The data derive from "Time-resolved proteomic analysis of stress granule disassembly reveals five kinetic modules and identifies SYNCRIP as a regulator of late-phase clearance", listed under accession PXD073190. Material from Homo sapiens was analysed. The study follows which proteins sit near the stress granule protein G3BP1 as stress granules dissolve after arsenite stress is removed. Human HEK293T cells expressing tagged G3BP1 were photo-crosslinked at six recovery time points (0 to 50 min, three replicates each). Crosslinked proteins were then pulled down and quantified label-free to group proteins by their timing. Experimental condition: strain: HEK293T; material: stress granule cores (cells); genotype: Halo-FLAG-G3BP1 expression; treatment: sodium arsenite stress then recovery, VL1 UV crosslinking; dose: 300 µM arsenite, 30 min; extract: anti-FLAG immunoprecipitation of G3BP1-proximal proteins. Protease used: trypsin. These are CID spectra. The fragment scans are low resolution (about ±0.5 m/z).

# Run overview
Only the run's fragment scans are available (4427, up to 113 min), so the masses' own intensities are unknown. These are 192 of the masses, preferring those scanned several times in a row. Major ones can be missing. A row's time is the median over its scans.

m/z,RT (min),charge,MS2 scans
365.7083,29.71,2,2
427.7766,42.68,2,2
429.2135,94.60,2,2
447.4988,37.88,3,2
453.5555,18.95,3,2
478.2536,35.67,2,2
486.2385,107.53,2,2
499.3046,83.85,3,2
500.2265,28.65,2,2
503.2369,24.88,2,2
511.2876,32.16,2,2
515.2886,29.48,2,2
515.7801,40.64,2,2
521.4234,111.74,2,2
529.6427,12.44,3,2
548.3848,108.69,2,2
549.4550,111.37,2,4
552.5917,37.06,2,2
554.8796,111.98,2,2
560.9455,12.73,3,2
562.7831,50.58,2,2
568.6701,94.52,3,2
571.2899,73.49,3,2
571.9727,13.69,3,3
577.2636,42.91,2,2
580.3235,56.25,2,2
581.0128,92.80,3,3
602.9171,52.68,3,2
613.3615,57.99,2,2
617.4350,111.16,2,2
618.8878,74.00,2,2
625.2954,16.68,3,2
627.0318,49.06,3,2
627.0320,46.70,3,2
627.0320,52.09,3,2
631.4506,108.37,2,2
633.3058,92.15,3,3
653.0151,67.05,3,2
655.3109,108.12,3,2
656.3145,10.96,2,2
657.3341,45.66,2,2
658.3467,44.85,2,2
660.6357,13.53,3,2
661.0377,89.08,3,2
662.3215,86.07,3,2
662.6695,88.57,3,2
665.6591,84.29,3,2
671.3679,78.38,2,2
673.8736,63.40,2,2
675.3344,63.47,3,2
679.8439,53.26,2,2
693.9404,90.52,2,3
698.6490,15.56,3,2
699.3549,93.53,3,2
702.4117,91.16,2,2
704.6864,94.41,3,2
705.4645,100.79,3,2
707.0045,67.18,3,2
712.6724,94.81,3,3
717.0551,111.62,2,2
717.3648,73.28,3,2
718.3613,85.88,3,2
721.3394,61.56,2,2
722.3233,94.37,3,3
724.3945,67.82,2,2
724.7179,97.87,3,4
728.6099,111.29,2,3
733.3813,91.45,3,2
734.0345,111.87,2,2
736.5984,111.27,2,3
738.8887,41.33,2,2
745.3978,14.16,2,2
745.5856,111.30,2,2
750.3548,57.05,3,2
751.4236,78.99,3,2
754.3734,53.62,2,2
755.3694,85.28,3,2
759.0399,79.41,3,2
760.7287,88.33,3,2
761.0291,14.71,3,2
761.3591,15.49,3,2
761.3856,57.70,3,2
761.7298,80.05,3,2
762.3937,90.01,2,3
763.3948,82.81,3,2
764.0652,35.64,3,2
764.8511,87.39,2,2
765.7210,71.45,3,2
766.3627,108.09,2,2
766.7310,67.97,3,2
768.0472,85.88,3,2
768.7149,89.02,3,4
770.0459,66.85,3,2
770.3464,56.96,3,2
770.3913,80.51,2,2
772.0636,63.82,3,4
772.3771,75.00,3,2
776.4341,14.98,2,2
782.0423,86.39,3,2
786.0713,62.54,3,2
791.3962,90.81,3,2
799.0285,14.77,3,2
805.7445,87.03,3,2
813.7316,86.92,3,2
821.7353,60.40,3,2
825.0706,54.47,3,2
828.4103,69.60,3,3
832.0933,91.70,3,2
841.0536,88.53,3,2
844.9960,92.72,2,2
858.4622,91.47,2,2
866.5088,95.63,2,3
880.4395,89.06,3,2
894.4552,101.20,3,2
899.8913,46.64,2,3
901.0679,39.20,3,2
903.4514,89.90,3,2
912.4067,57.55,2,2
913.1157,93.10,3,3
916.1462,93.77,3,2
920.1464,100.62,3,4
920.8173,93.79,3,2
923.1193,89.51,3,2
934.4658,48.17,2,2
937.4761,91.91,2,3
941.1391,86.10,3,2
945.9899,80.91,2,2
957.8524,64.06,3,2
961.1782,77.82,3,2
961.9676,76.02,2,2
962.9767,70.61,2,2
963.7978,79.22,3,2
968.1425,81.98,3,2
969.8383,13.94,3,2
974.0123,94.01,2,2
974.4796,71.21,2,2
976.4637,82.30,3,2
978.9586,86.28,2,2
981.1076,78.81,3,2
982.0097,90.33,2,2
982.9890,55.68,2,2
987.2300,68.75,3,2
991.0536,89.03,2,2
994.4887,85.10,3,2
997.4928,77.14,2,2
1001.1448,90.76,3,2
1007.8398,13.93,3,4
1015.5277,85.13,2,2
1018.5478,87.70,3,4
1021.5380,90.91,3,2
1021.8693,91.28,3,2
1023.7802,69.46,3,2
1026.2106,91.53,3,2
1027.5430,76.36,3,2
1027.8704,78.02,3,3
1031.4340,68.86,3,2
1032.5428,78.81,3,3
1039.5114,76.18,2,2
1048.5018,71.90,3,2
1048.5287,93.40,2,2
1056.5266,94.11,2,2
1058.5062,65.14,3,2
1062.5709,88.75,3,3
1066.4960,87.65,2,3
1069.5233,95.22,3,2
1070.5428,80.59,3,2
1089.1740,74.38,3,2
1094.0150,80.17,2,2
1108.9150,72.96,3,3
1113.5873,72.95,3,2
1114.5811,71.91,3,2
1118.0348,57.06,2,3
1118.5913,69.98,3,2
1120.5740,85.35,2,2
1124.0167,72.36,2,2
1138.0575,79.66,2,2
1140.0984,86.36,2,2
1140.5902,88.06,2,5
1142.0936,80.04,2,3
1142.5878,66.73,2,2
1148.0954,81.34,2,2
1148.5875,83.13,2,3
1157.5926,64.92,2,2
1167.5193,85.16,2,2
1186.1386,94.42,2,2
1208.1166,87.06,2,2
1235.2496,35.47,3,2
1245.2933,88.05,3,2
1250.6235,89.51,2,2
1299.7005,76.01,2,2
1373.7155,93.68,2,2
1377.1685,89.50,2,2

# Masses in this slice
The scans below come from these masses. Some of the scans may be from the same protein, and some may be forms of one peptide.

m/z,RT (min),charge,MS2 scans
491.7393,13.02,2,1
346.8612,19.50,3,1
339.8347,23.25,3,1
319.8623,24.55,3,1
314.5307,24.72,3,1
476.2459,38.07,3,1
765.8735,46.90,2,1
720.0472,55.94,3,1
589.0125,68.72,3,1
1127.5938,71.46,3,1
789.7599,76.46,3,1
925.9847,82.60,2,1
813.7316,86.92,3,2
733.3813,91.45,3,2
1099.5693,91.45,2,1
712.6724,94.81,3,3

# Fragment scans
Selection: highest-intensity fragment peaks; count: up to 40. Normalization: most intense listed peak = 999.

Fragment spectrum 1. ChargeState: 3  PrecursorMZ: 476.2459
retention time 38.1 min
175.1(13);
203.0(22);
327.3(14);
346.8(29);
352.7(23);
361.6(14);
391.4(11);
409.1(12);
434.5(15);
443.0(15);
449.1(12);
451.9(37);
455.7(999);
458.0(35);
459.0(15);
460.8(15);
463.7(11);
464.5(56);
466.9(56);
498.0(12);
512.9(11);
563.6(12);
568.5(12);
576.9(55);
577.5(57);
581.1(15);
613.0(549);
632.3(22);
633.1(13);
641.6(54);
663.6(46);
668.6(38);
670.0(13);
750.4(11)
Assignment: SGEGTLLDLHQ[+0.9840]QK - outside chance; alternatively SGEGTLLDLHQQK via the M+1 peak - outside chance; alternatively SGEGTLLDLHQQ[+0.9840]K - outside chance
Peak labels under the best match:
576.9	b11++
577.5	y10++

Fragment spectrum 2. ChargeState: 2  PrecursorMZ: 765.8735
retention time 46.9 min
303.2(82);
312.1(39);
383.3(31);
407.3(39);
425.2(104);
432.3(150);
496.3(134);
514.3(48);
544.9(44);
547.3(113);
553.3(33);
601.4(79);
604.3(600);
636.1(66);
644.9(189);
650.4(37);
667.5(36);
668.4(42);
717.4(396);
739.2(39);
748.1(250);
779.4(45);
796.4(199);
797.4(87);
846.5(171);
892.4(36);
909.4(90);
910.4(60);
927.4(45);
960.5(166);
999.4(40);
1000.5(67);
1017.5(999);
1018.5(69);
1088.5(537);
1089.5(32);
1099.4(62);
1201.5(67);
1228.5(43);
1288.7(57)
Assignment: ELSLAGNELGDEGAR - secure
Peak labels:
303.2	y3+
312.1	b3-H2O+
425.2	b4-H2O+
432.3	y4+
496.3	b5-H2O+
514.3	b5+
544.9	y11++
547.3	y5+
553.3	b6-H2O+
601.4	y12++
604.3	y6+
644.9	y13++
667.5	b7-H2O+
668.4	b7-NH3+
717.4	y7+
796.4	b8-H2O+
846.5	y8+
909.4	b9-H2O+
927.4	b9+
960.5	y9+
999.4	y10-H2O+
1000.5	y10-NH3+
1017.5	y10+
1018.5	y10+ 13C
1088.5	y11+
1089.5	y11+ 13C
1099.4	b11+
1201.5	y12+
1228.5	b12+
1288.7	y13+

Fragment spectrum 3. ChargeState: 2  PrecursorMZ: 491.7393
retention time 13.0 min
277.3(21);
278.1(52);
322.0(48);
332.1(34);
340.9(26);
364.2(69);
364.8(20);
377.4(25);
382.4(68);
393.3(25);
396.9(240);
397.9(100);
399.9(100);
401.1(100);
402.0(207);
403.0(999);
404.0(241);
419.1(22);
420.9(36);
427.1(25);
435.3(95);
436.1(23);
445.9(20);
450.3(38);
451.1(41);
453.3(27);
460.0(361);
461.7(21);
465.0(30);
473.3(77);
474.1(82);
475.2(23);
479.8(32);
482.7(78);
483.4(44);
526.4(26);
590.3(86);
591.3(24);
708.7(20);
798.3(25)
Assignment: IAAHHMM[+15.9949]R - favoured; alternatively IAAHHM[+15.9949]MR - outside chance
Peak labels under the best match:
393.3	b4+
399.9	y6++
435.3	y7++ or y3-H2O+
453.3	y3+
590.3	y4+
591.3	y4+ 13C
798.3	y6+

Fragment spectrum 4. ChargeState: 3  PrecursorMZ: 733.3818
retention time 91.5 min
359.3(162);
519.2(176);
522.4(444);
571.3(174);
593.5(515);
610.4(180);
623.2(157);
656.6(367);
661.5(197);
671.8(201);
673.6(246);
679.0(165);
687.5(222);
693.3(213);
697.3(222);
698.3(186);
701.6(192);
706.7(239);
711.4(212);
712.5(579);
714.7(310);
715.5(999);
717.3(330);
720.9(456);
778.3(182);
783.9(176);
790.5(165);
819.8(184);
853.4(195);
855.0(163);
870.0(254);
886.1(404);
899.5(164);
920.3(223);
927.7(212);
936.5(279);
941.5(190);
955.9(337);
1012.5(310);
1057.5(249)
Assignment: YYYGNLIAVSNSFLAYAIR - secure
Peak labels:
359.3	y3+
522.4	y4+
571.3	y10++
593.5	y5+
656.6	y12++
661.5	b5+
673.6	b12++
706.7	y6+
853.4	y7+
855.0	y16++
936.5	y17++
941.5	b8-NH3+
955.9	b17++
1012.5	b18++
1057.5	b9+

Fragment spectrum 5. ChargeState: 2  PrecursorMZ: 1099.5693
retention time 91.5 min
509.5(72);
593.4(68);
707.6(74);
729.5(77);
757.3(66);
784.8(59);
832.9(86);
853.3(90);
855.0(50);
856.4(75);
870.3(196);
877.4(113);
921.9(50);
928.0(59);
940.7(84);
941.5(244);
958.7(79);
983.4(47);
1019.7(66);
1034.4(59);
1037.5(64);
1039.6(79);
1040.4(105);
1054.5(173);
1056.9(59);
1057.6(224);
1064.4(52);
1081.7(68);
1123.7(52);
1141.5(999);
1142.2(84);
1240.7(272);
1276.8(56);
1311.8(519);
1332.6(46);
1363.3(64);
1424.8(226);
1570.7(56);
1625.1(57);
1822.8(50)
Same neutral mass as scan 4, in a different charge state and at about the same time. Recurring here: scan 4's b9+, y5+, y7+ and y16++.
Assignment: YYYGNLIAVSNSFLAYAIR - secure
Peak labels:
593.4	y5+
757.3	b6-NH3+
853.3	y7+
855.0	y16++
870.3	b7-NH3+
940.7	y8+
941.5	b8-NH3+
958.7	b8+
1037.5	y9-NH3+
1039.6	b9-H2O+
1040.4	b9-NH3+
1054.5	y9+
1057.6	b9+
1123.7	y10-H2O+
1141.5	y10+
1240.7	y11+
1311.8	y12+
1424.8	y13+
1822.8	b16-NH3+

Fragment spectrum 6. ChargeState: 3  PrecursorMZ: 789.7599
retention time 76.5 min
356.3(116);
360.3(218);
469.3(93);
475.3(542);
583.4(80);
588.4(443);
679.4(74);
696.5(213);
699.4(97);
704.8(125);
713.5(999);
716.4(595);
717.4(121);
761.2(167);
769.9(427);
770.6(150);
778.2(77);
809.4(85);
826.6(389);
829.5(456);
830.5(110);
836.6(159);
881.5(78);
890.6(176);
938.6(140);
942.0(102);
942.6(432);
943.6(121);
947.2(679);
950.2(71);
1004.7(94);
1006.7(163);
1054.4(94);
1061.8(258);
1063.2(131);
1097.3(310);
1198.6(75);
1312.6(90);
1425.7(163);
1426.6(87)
Assignment: NQILNLTTDNANILLQIDNAR - secure
Peak labels:
356.3	b3+
360.3	y3+
469.3	b4+
475.3	y4+
583.4	b5+
588.4	y5+
679.4	b6-NH3+
696.5	b6+
699.4	y6-NH3+
713.5	b13++
716.4	y6+
717.4	y6+ 13C
761.2	b14-H2O++
769.9	b14++
826.6	b15++
829.5	y7+
830.5	y7+ 13C
836.6	y15++
890.6	b16++
942.6	y8+
943.6	y8+ 13C
947.2	b17++
950.2	y17++
1004.7	b18++
1006.7	y18++
1054.4	y19-H2O++
1061.8	b19++
1063.2	y19++
1097.3	b20++
1198.6	b11+
1312.6	b12+
1425.7	b13+
1426.6	b13+ 13C

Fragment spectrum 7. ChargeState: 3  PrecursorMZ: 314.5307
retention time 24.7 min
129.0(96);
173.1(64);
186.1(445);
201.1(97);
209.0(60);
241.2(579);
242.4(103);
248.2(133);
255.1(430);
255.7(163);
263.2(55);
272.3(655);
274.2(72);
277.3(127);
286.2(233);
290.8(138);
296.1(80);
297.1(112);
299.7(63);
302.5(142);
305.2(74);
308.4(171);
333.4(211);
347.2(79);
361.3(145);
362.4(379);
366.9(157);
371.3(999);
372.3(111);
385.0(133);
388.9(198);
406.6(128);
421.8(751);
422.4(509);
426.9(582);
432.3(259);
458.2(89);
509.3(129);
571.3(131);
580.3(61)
Assignment: VTEKIPVR - favoured
Peak labels:
173.1	a2+
186.1	y3++
201.1	b2+
274.2	y2+
277.3	b5-H2O++
286.2	b5++
371.3	y3+ or y6++
421.8	y7++
458.2	b4+
571.3	b5+

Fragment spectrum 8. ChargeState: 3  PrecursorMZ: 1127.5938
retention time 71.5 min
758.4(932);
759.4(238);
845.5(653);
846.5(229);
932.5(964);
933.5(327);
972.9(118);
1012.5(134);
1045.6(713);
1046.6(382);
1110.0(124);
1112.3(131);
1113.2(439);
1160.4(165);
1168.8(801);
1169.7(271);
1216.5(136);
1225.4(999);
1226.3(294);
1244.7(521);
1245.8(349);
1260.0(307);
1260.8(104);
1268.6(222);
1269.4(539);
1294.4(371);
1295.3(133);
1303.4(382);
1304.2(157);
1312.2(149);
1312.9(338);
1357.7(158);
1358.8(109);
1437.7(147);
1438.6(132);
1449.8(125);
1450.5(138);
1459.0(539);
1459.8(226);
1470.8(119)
Assignment: MFPTIRVSFSGVDPEAKYIVLMDIVPVDNK - uncertain
Peak labels:
845.5	b7+
846.5	b7+ 13C
932.5	b8+
933.5	b8+ 13C
972.9	y17++
1012.5	y9-H2O+
1225.4	y22++
1268.6	y23++
1437.7	b13+
1438.6	b13+ 13C

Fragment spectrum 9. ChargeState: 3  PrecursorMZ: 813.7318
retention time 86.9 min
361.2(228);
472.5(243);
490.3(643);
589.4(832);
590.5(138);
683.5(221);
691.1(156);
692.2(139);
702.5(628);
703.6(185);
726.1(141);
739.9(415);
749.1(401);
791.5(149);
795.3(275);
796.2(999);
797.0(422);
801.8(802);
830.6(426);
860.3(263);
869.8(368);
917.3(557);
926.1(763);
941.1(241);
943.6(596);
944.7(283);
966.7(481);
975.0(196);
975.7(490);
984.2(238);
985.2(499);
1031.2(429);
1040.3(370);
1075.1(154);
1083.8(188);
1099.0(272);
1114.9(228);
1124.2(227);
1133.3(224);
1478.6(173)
Assignment: ELDLSNNC[+57.0215]LGDAGILQLVESVR with an aluminium ion in place of three protons (+23.958 Da) (unlocalised) - uncertain
Peak labels:
361.2	y3+
472.5	y8++
490.3	y4+
589.4	y5+
590.5	y5+ 13C
683.5	b13-H2O++
691.1	y13++
702.5	y6+
703.6	y6+ 13C
739.9	b14-H2O++
749.1	b14++
830.6	y7+
860.3	b16-H2O++
869.8	b16++
926.1	b17++
943.6	y8+
944.7	y8+ 13C
966.7	b18-H2O++
975.7	b18++
985.2	y18++
1031.2	b19-H2O++
1040.3	b19++
1083.8	b20++
1099.0	y20++
1124.2	b21-H2O++
1133.3	b21++
1478.6	b14-H2O+

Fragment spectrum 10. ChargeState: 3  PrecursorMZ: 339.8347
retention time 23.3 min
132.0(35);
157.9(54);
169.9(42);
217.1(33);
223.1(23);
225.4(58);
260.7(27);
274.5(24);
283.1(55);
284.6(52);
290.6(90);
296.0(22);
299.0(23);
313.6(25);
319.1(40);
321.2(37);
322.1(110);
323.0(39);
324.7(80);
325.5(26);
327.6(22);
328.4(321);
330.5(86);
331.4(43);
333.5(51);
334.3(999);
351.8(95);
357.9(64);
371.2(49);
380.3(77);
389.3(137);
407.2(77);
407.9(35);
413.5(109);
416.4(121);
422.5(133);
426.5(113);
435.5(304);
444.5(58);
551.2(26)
Assignment: WEHDKFR - secure
Peak labels:
283.1	y4++
322.1	y2+
334.3	parent-H2O+++
351.8	y5++
413.5	b6-H2O++
416.4	y6++
422.5	b6++

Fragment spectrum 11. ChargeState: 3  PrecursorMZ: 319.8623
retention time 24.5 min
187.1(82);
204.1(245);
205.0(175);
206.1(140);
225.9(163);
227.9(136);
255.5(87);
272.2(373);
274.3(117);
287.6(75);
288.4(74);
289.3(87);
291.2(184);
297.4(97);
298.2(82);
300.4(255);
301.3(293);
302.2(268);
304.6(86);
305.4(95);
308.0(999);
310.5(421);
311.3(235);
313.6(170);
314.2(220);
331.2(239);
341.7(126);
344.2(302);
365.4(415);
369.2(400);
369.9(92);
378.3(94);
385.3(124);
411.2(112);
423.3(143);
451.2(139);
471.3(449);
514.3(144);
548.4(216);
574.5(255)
Assignment: GTIEILGVR - outside chance; alternatively GAARSALRR - outside chance
Peak labels under the best match:
272.2	b3+
274.3	y2+
331.2	y3+
344.2	y6++
514.3	b5+

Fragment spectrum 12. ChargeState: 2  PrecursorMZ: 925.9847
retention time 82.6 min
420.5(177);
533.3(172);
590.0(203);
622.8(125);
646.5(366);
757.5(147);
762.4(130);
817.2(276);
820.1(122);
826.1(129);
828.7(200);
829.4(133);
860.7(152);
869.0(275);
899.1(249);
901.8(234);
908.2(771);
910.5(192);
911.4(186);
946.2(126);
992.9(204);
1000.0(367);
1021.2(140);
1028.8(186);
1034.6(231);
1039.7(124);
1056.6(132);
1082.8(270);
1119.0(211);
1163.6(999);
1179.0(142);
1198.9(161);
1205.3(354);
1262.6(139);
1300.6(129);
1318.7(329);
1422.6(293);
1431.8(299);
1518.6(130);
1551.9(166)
Assignment: ISVEC[+57.0215]VEIFQLLSGEK - secure
Peak labels:
533.3	y5+
646.5	y6+
757.5	y7-NH3+
817.2	b7+
826.1	y14++
1034.6	y9+
1163.6	y10+
1205.3	b10+
1262.6	y11+
1300.6	b11-H2O+
1318.7	b11+
1422.6	y12+
1431.8	b12+
1518.6	b13+
1551.9	y13+

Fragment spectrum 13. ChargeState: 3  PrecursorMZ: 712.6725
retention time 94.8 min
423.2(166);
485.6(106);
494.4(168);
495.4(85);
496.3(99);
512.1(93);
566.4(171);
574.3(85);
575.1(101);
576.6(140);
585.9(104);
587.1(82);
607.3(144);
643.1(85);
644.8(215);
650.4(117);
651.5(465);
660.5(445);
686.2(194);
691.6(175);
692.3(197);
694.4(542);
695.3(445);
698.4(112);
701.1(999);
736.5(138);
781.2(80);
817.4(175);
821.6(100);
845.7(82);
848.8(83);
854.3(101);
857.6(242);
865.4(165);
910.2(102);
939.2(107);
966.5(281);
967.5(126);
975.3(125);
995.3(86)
Assignment: ADLEM[+15.9949]QIESLTEELAYLK + an aluminium ion in place of three protons (+23.958 Da) (site open) - probable
Peak labels:
423.2	y3+
494.4	y4+
585.9	b10++
607.3	y5+
651.5	y11-H2O++
660.5	y11++
701.1	b12++
736.5	y6+
781.2	y13++
817.4	b7+
857.6	b15++
865.4	y7+
939.2	b16++
966.5	y8+
967.5	y8+ 13C

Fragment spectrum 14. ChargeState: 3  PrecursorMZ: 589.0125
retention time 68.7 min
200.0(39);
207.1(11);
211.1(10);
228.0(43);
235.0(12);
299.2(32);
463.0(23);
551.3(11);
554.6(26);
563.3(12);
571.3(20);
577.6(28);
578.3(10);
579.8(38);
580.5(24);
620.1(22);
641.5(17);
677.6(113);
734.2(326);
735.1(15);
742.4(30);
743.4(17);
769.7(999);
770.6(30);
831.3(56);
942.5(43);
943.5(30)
Assignment: NLALDINELKPGNLLK - probable
Peak labels:
200.0	a2+
228.0	b2+
299.2	b3+
620.1	y11++
677.6	y12++
734.2	y13++
769.7	y14++ or y7+

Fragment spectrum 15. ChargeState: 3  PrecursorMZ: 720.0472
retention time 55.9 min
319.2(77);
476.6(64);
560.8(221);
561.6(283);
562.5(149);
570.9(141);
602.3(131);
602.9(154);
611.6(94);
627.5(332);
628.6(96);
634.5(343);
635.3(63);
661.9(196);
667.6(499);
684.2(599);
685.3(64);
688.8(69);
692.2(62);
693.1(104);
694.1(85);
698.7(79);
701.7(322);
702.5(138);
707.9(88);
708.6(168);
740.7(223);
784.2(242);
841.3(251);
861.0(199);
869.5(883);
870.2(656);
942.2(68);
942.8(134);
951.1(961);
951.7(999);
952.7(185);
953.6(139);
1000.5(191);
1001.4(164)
Assignment: ASVYGNSILIQQHISIDGSR - secure
Peak labels:
319.2	y3+
570.9	y10++
627.5	y11++
634.5	y6+
635.3	y6+ 13C
667.6	y18+++
684.2	y12++
740.7	y13++
784.2	y14++
841.3	y15++
869.5	y16++
942.2	y17-H2O++
951.1	y17++
1000.5	y18++ or b10-H2O+

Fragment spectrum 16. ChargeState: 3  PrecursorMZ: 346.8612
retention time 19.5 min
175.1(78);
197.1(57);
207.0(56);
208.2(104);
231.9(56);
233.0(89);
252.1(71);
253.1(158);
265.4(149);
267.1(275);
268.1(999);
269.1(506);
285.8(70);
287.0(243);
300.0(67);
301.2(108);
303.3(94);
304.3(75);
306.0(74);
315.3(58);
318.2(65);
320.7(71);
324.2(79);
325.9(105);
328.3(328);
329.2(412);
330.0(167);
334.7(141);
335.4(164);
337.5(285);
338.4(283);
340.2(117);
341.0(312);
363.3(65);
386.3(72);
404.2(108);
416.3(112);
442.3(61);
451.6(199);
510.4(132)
Assignment: HNEELLKR - secure
Peak labels:
175.1	y1+
252.1	b2+
265.4	y4++
303.3	y2+
341.0	parent-H2O+++
363.3	b3-H2O+
416.3	y3+
451.6	y7++
510.4	b4+

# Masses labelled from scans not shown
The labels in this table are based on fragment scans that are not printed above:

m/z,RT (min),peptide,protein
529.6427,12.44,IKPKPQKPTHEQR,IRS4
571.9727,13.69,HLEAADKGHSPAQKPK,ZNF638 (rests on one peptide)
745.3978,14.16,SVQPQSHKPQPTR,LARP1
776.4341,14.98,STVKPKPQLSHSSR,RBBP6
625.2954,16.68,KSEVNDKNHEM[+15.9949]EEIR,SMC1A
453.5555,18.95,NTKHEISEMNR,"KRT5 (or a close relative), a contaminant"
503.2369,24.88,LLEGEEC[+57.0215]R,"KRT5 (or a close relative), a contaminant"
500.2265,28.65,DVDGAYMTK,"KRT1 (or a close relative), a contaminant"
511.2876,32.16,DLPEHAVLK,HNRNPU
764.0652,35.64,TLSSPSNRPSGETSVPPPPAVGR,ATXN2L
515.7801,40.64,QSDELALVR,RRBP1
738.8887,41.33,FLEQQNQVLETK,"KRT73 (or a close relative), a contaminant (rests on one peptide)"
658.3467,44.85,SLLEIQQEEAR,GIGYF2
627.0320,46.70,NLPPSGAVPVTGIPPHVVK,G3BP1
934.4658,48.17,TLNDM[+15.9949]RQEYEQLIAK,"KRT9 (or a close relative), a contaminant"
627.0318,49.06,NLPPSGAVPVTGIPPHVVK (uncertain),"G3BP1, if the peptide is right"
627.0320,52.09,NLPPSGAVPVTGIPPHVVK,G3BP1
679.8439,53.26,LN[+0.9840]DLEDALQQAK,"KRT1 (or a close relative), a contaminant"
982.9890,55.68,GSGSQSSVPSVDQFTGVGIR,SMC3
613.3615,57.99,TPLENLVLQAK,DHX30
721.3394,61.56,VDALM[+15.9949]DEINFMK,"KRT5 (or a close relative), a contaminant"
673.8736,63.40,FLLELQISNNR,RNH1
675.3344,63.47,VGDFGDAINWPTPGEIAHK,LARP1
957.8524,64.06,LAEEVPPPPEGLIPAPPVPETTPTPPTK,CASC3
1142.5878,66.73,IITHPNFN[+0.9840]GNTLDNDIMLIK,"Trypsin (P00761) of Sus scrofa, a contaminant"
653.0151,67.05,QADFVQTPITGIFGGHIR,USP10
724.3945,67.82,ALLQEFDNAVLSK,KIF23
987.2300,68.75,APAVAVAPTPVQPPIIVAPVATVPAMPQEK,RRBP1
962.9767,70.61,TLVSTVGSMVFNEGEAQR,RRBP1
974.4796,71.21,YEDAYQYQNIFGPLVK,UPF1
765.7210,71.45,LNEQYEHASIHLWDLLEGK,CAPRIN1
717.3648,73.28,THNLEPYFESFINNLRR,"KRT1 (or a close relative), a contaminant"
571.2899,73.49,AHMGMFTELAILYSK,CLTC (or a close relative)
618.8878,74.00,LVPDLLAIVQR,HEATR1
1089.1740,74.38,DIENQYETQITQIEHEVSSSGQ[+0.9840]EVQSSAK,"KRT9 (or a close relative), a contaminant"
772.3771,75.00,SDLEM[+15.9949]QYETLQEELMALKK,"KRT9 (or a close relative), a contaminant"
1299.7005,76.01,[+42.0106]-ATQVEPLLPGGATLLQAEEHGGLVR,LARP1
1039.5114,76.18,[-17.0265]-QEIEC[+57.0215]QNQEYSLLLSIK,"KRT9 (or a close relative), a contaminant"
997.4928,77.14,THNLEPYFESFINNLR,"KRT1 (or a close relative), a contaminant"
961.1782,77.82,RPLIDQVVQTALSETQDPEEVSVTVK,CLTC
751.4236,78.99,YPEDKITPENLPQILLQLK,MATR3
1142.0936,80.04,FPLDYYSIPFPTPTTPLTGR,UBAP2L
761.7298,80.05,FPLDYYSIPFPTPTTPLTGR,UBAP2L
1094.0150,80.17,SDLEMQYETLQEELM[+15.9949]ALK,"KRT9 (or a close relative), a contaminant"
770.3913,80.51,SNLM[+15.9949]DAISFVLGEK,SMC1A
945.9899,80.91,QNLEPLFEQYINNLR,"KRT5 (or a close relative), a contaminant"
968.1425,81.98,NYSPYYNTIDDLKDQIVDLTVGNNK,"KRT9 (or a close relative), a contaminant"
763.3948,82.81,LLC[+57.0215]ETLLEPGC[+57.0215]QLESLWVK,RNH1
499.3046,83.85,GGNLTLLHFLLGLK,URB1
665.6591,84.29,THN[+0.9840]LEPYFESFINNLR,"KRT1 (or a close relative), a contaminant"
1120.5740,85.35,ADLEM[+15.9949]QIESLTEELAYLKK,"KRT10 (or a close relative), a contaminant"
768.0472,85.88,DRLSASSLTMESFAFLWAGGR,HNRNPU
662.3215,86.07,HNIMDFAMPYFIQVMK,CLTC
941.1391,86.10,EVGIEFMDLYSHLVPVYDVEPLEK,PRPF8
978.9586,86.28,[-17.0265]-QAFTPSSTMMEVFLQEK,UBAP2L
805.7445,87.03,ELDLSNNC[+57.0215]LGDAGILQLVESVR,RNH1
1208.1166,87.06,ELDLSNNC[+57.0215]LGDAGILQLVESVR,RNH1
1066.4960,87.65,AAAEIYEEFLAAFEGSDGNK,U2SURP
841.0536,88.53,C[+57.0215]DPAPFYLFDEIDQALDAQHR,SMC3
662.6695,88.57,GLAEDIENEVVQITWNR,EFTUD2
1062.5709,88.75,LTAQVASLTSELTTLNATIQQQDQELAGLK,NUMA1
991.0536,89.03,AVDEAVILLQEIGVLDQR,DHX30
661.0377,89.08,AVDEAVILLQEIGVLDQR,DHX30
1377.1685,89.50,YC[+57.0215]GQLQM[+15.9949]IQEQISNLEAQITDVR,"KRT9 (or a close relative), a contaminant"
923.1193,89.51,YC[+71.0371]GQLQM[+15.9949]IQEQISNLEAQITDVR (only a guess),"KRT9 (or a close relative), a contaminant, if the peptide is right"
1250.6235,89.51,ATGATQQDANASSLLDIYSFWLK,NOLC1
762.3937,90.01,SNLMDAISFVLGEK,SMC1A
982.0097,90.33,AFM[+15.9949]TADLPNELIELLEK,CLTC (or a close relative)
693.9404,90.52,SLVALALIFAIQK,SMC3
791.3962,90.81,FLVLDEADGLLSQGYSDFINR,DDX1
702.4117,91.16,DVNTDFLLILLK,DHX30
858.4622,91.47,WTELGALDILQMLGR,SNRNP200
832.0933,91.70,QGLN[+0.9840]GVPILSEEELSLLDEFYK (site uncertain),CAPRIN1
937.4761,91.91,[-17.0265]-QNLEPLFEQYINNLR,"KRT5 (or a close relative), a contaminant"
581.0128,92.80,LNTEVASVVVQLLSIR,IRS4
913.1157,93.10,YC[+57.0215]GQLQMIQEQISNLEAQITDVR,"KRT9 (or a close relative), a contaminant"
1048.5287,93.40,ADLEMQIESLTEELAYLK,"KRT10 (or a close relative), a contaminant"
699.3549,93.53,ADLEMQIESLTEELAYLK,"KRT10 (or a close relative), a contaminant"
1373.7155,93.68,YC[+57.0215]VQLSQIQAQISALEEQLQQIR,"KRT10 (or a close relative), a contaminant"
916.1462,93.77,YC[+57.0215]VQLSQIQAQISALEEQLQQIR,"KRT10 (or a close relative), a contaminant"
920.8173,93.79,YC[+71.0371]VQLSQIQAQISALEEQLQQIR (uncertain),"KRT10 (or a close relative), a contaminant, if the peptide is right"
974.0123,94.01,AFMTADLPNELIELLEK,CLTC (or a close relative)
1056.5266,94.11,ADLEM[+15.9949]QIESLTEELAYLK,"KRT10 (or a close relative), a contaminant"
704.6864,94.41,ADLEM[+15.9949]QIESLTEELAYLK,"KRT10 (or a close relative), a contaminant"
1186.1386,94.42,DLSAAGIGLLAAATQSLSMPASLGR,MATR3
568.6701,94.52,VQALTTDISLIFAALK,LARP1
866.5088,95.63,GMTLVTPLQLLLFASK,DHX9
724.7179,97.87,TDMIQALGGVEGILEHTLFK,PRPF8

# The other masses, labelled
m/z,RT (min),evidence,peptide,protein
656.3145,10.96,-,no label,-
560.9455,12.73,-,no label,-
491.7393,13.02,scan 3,IAAHHMM[+15.9949]R (site uncertain),CNOT1
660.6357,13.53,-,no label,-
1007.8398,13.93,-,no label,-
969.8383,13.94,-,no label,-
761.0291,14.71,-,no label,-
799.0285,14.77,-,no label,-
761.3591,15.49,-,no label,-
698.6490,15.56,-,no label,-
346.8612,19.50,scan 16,HNEELLKR,SMC6
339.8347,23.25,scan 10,WEHDKFR,CASC3
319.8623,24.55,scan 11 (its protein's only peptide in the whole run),GTIEILGVR (only a guess),"RPLP0, if the peptide is right (rests on one peptide)"
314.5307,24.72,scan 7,VTEKIPVR (uncertain),"HNRNPU, if the peptide is right"
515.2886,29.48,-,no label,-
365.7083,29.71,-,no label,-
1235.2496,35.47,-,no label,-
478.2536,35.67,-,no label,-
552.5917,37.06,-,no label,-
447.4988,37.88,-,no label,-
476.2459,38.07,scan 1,SGEGTLLDLHQ[+0.9840]QK (only a guess),"CEP131, if the peptide is right"
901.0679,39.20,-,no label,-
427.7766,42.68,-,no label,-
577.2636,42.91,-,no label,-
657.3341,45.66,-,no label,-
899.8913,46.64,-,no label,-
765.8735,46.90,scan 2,ELSLAGNELGDEGAR,RNH1
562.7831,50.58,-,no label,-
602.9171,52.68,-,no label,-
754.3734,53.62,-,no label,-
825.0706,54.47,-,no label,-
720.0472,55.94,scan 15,ASVYGNSILIQQHISIDGSR,SMC6
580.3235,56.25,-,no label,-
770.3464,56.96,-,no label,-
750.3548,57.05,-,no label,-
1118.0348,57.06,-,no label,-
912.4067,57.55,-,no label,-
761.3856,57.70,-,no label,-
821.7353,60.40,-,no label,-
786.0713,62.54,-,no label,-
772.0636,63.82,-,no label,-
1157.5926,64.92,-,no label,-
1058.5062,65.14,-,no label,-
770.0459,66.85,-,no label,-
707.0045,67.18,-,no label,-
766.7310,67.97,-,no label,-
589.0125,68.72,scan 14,NLALDINELKPGNLLK,CNOT1
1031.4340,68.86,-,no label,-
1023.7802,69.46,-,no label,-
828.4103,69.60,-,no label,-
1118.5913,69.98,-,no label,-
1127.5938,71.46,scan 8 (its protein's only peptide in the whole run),MFPTIRVSFSGVDPEAKYIVLMDIVPVDNK (uncertain),"TBX20, if the peptide is right (rests on one peptide)"
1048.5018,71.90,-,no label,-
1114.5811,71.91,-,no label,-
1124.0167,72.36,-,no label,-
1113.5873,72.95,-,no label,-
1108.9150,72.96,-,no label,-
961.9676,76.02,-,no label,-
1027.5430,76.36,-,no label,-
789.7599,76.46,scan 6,NQILNLTTDNANILLQIDNAR,"KRT10 (or a close relative), a contaminant"
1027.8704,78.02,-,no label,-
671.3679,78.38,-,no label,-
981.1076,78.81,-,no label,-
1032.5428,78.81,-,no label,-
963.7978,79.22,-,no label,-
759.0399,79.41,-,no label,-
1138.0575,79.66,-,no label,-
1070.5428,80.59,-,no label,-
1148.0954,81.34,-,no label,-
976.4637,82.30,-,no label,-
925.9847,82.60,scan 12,ISVEC[+57.0215]VEIFQLLSGEK,URB1
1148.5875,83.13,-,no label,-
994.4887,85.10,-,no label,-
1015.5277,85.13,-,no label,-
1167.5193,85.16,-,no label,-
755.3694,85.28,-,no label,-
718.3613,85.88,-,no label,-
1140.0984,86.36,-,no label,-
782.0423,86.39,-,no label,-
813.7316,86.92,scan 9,ELDLSNNC[+57.0215]LGDAGILQLVESVR with an aluminium ion in place of three protons (+23.958 Da) (unlocalised) (only a guess),"RNH1, if the peptide is right"
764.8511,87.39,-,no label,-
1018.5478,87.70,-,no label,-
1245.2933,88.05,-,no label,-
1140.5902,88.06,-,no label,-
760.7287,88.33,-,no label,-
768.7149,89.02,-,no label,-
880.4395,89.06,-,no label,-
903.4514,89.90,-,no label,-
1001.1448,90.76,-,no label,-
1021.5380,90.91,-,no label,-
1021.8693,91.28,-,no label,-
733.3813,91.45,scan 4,YYYGNLIAVSNSFLAYAIR,EDC4
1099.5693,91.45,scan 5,YYYGNLIAVSNSFLAYAIR,EDC4
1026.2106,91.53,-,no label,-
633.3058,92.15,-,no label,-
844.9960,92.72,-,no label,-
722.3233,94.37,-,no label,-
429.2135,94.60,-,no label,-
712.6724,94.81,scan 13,"ADLEM[+15.9949]QIESLTEELAYLK plus an aluminium ion in place of three protons (+23.958 Da), site not determined","KRT10 (or a close relative), a contaminant"
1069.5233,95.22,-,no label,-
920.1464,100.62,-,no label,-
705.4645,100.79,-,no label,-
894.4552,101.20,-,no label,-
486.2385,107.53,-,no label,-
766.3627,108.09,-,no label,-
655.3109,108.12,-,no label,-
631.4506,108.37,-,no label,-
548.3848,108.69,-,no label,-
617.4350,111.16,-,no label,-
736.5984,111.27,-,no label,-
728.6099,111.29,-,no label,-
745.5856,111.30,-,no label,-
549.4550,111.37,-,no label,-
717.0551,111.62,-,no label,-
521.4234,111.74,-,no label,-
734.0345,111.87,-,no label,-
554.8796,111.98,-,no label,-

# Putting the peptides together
- Scans 3 and 14: 2 peptides of CCR4-NOT transcription complex subunit 1 (CNOT1, A5YKK6). These scans cover residues 1289-1304 and 1439-1446 of its 2376 residues.
- Scans 6 and 13: 2 peptides of Keratin, type I cytoskeletal 10 (KRT10, P13645), a common contaminant. These scans cover residues 208-228 and 267-284 of its 584 residues.
- Scans 15 and 16: 2 peptides of Structural maintenance of chromosomes protein 6 (SMC6, Q96SB8). These scans cover residues 133-152 and 698-705 of its 1091 residues.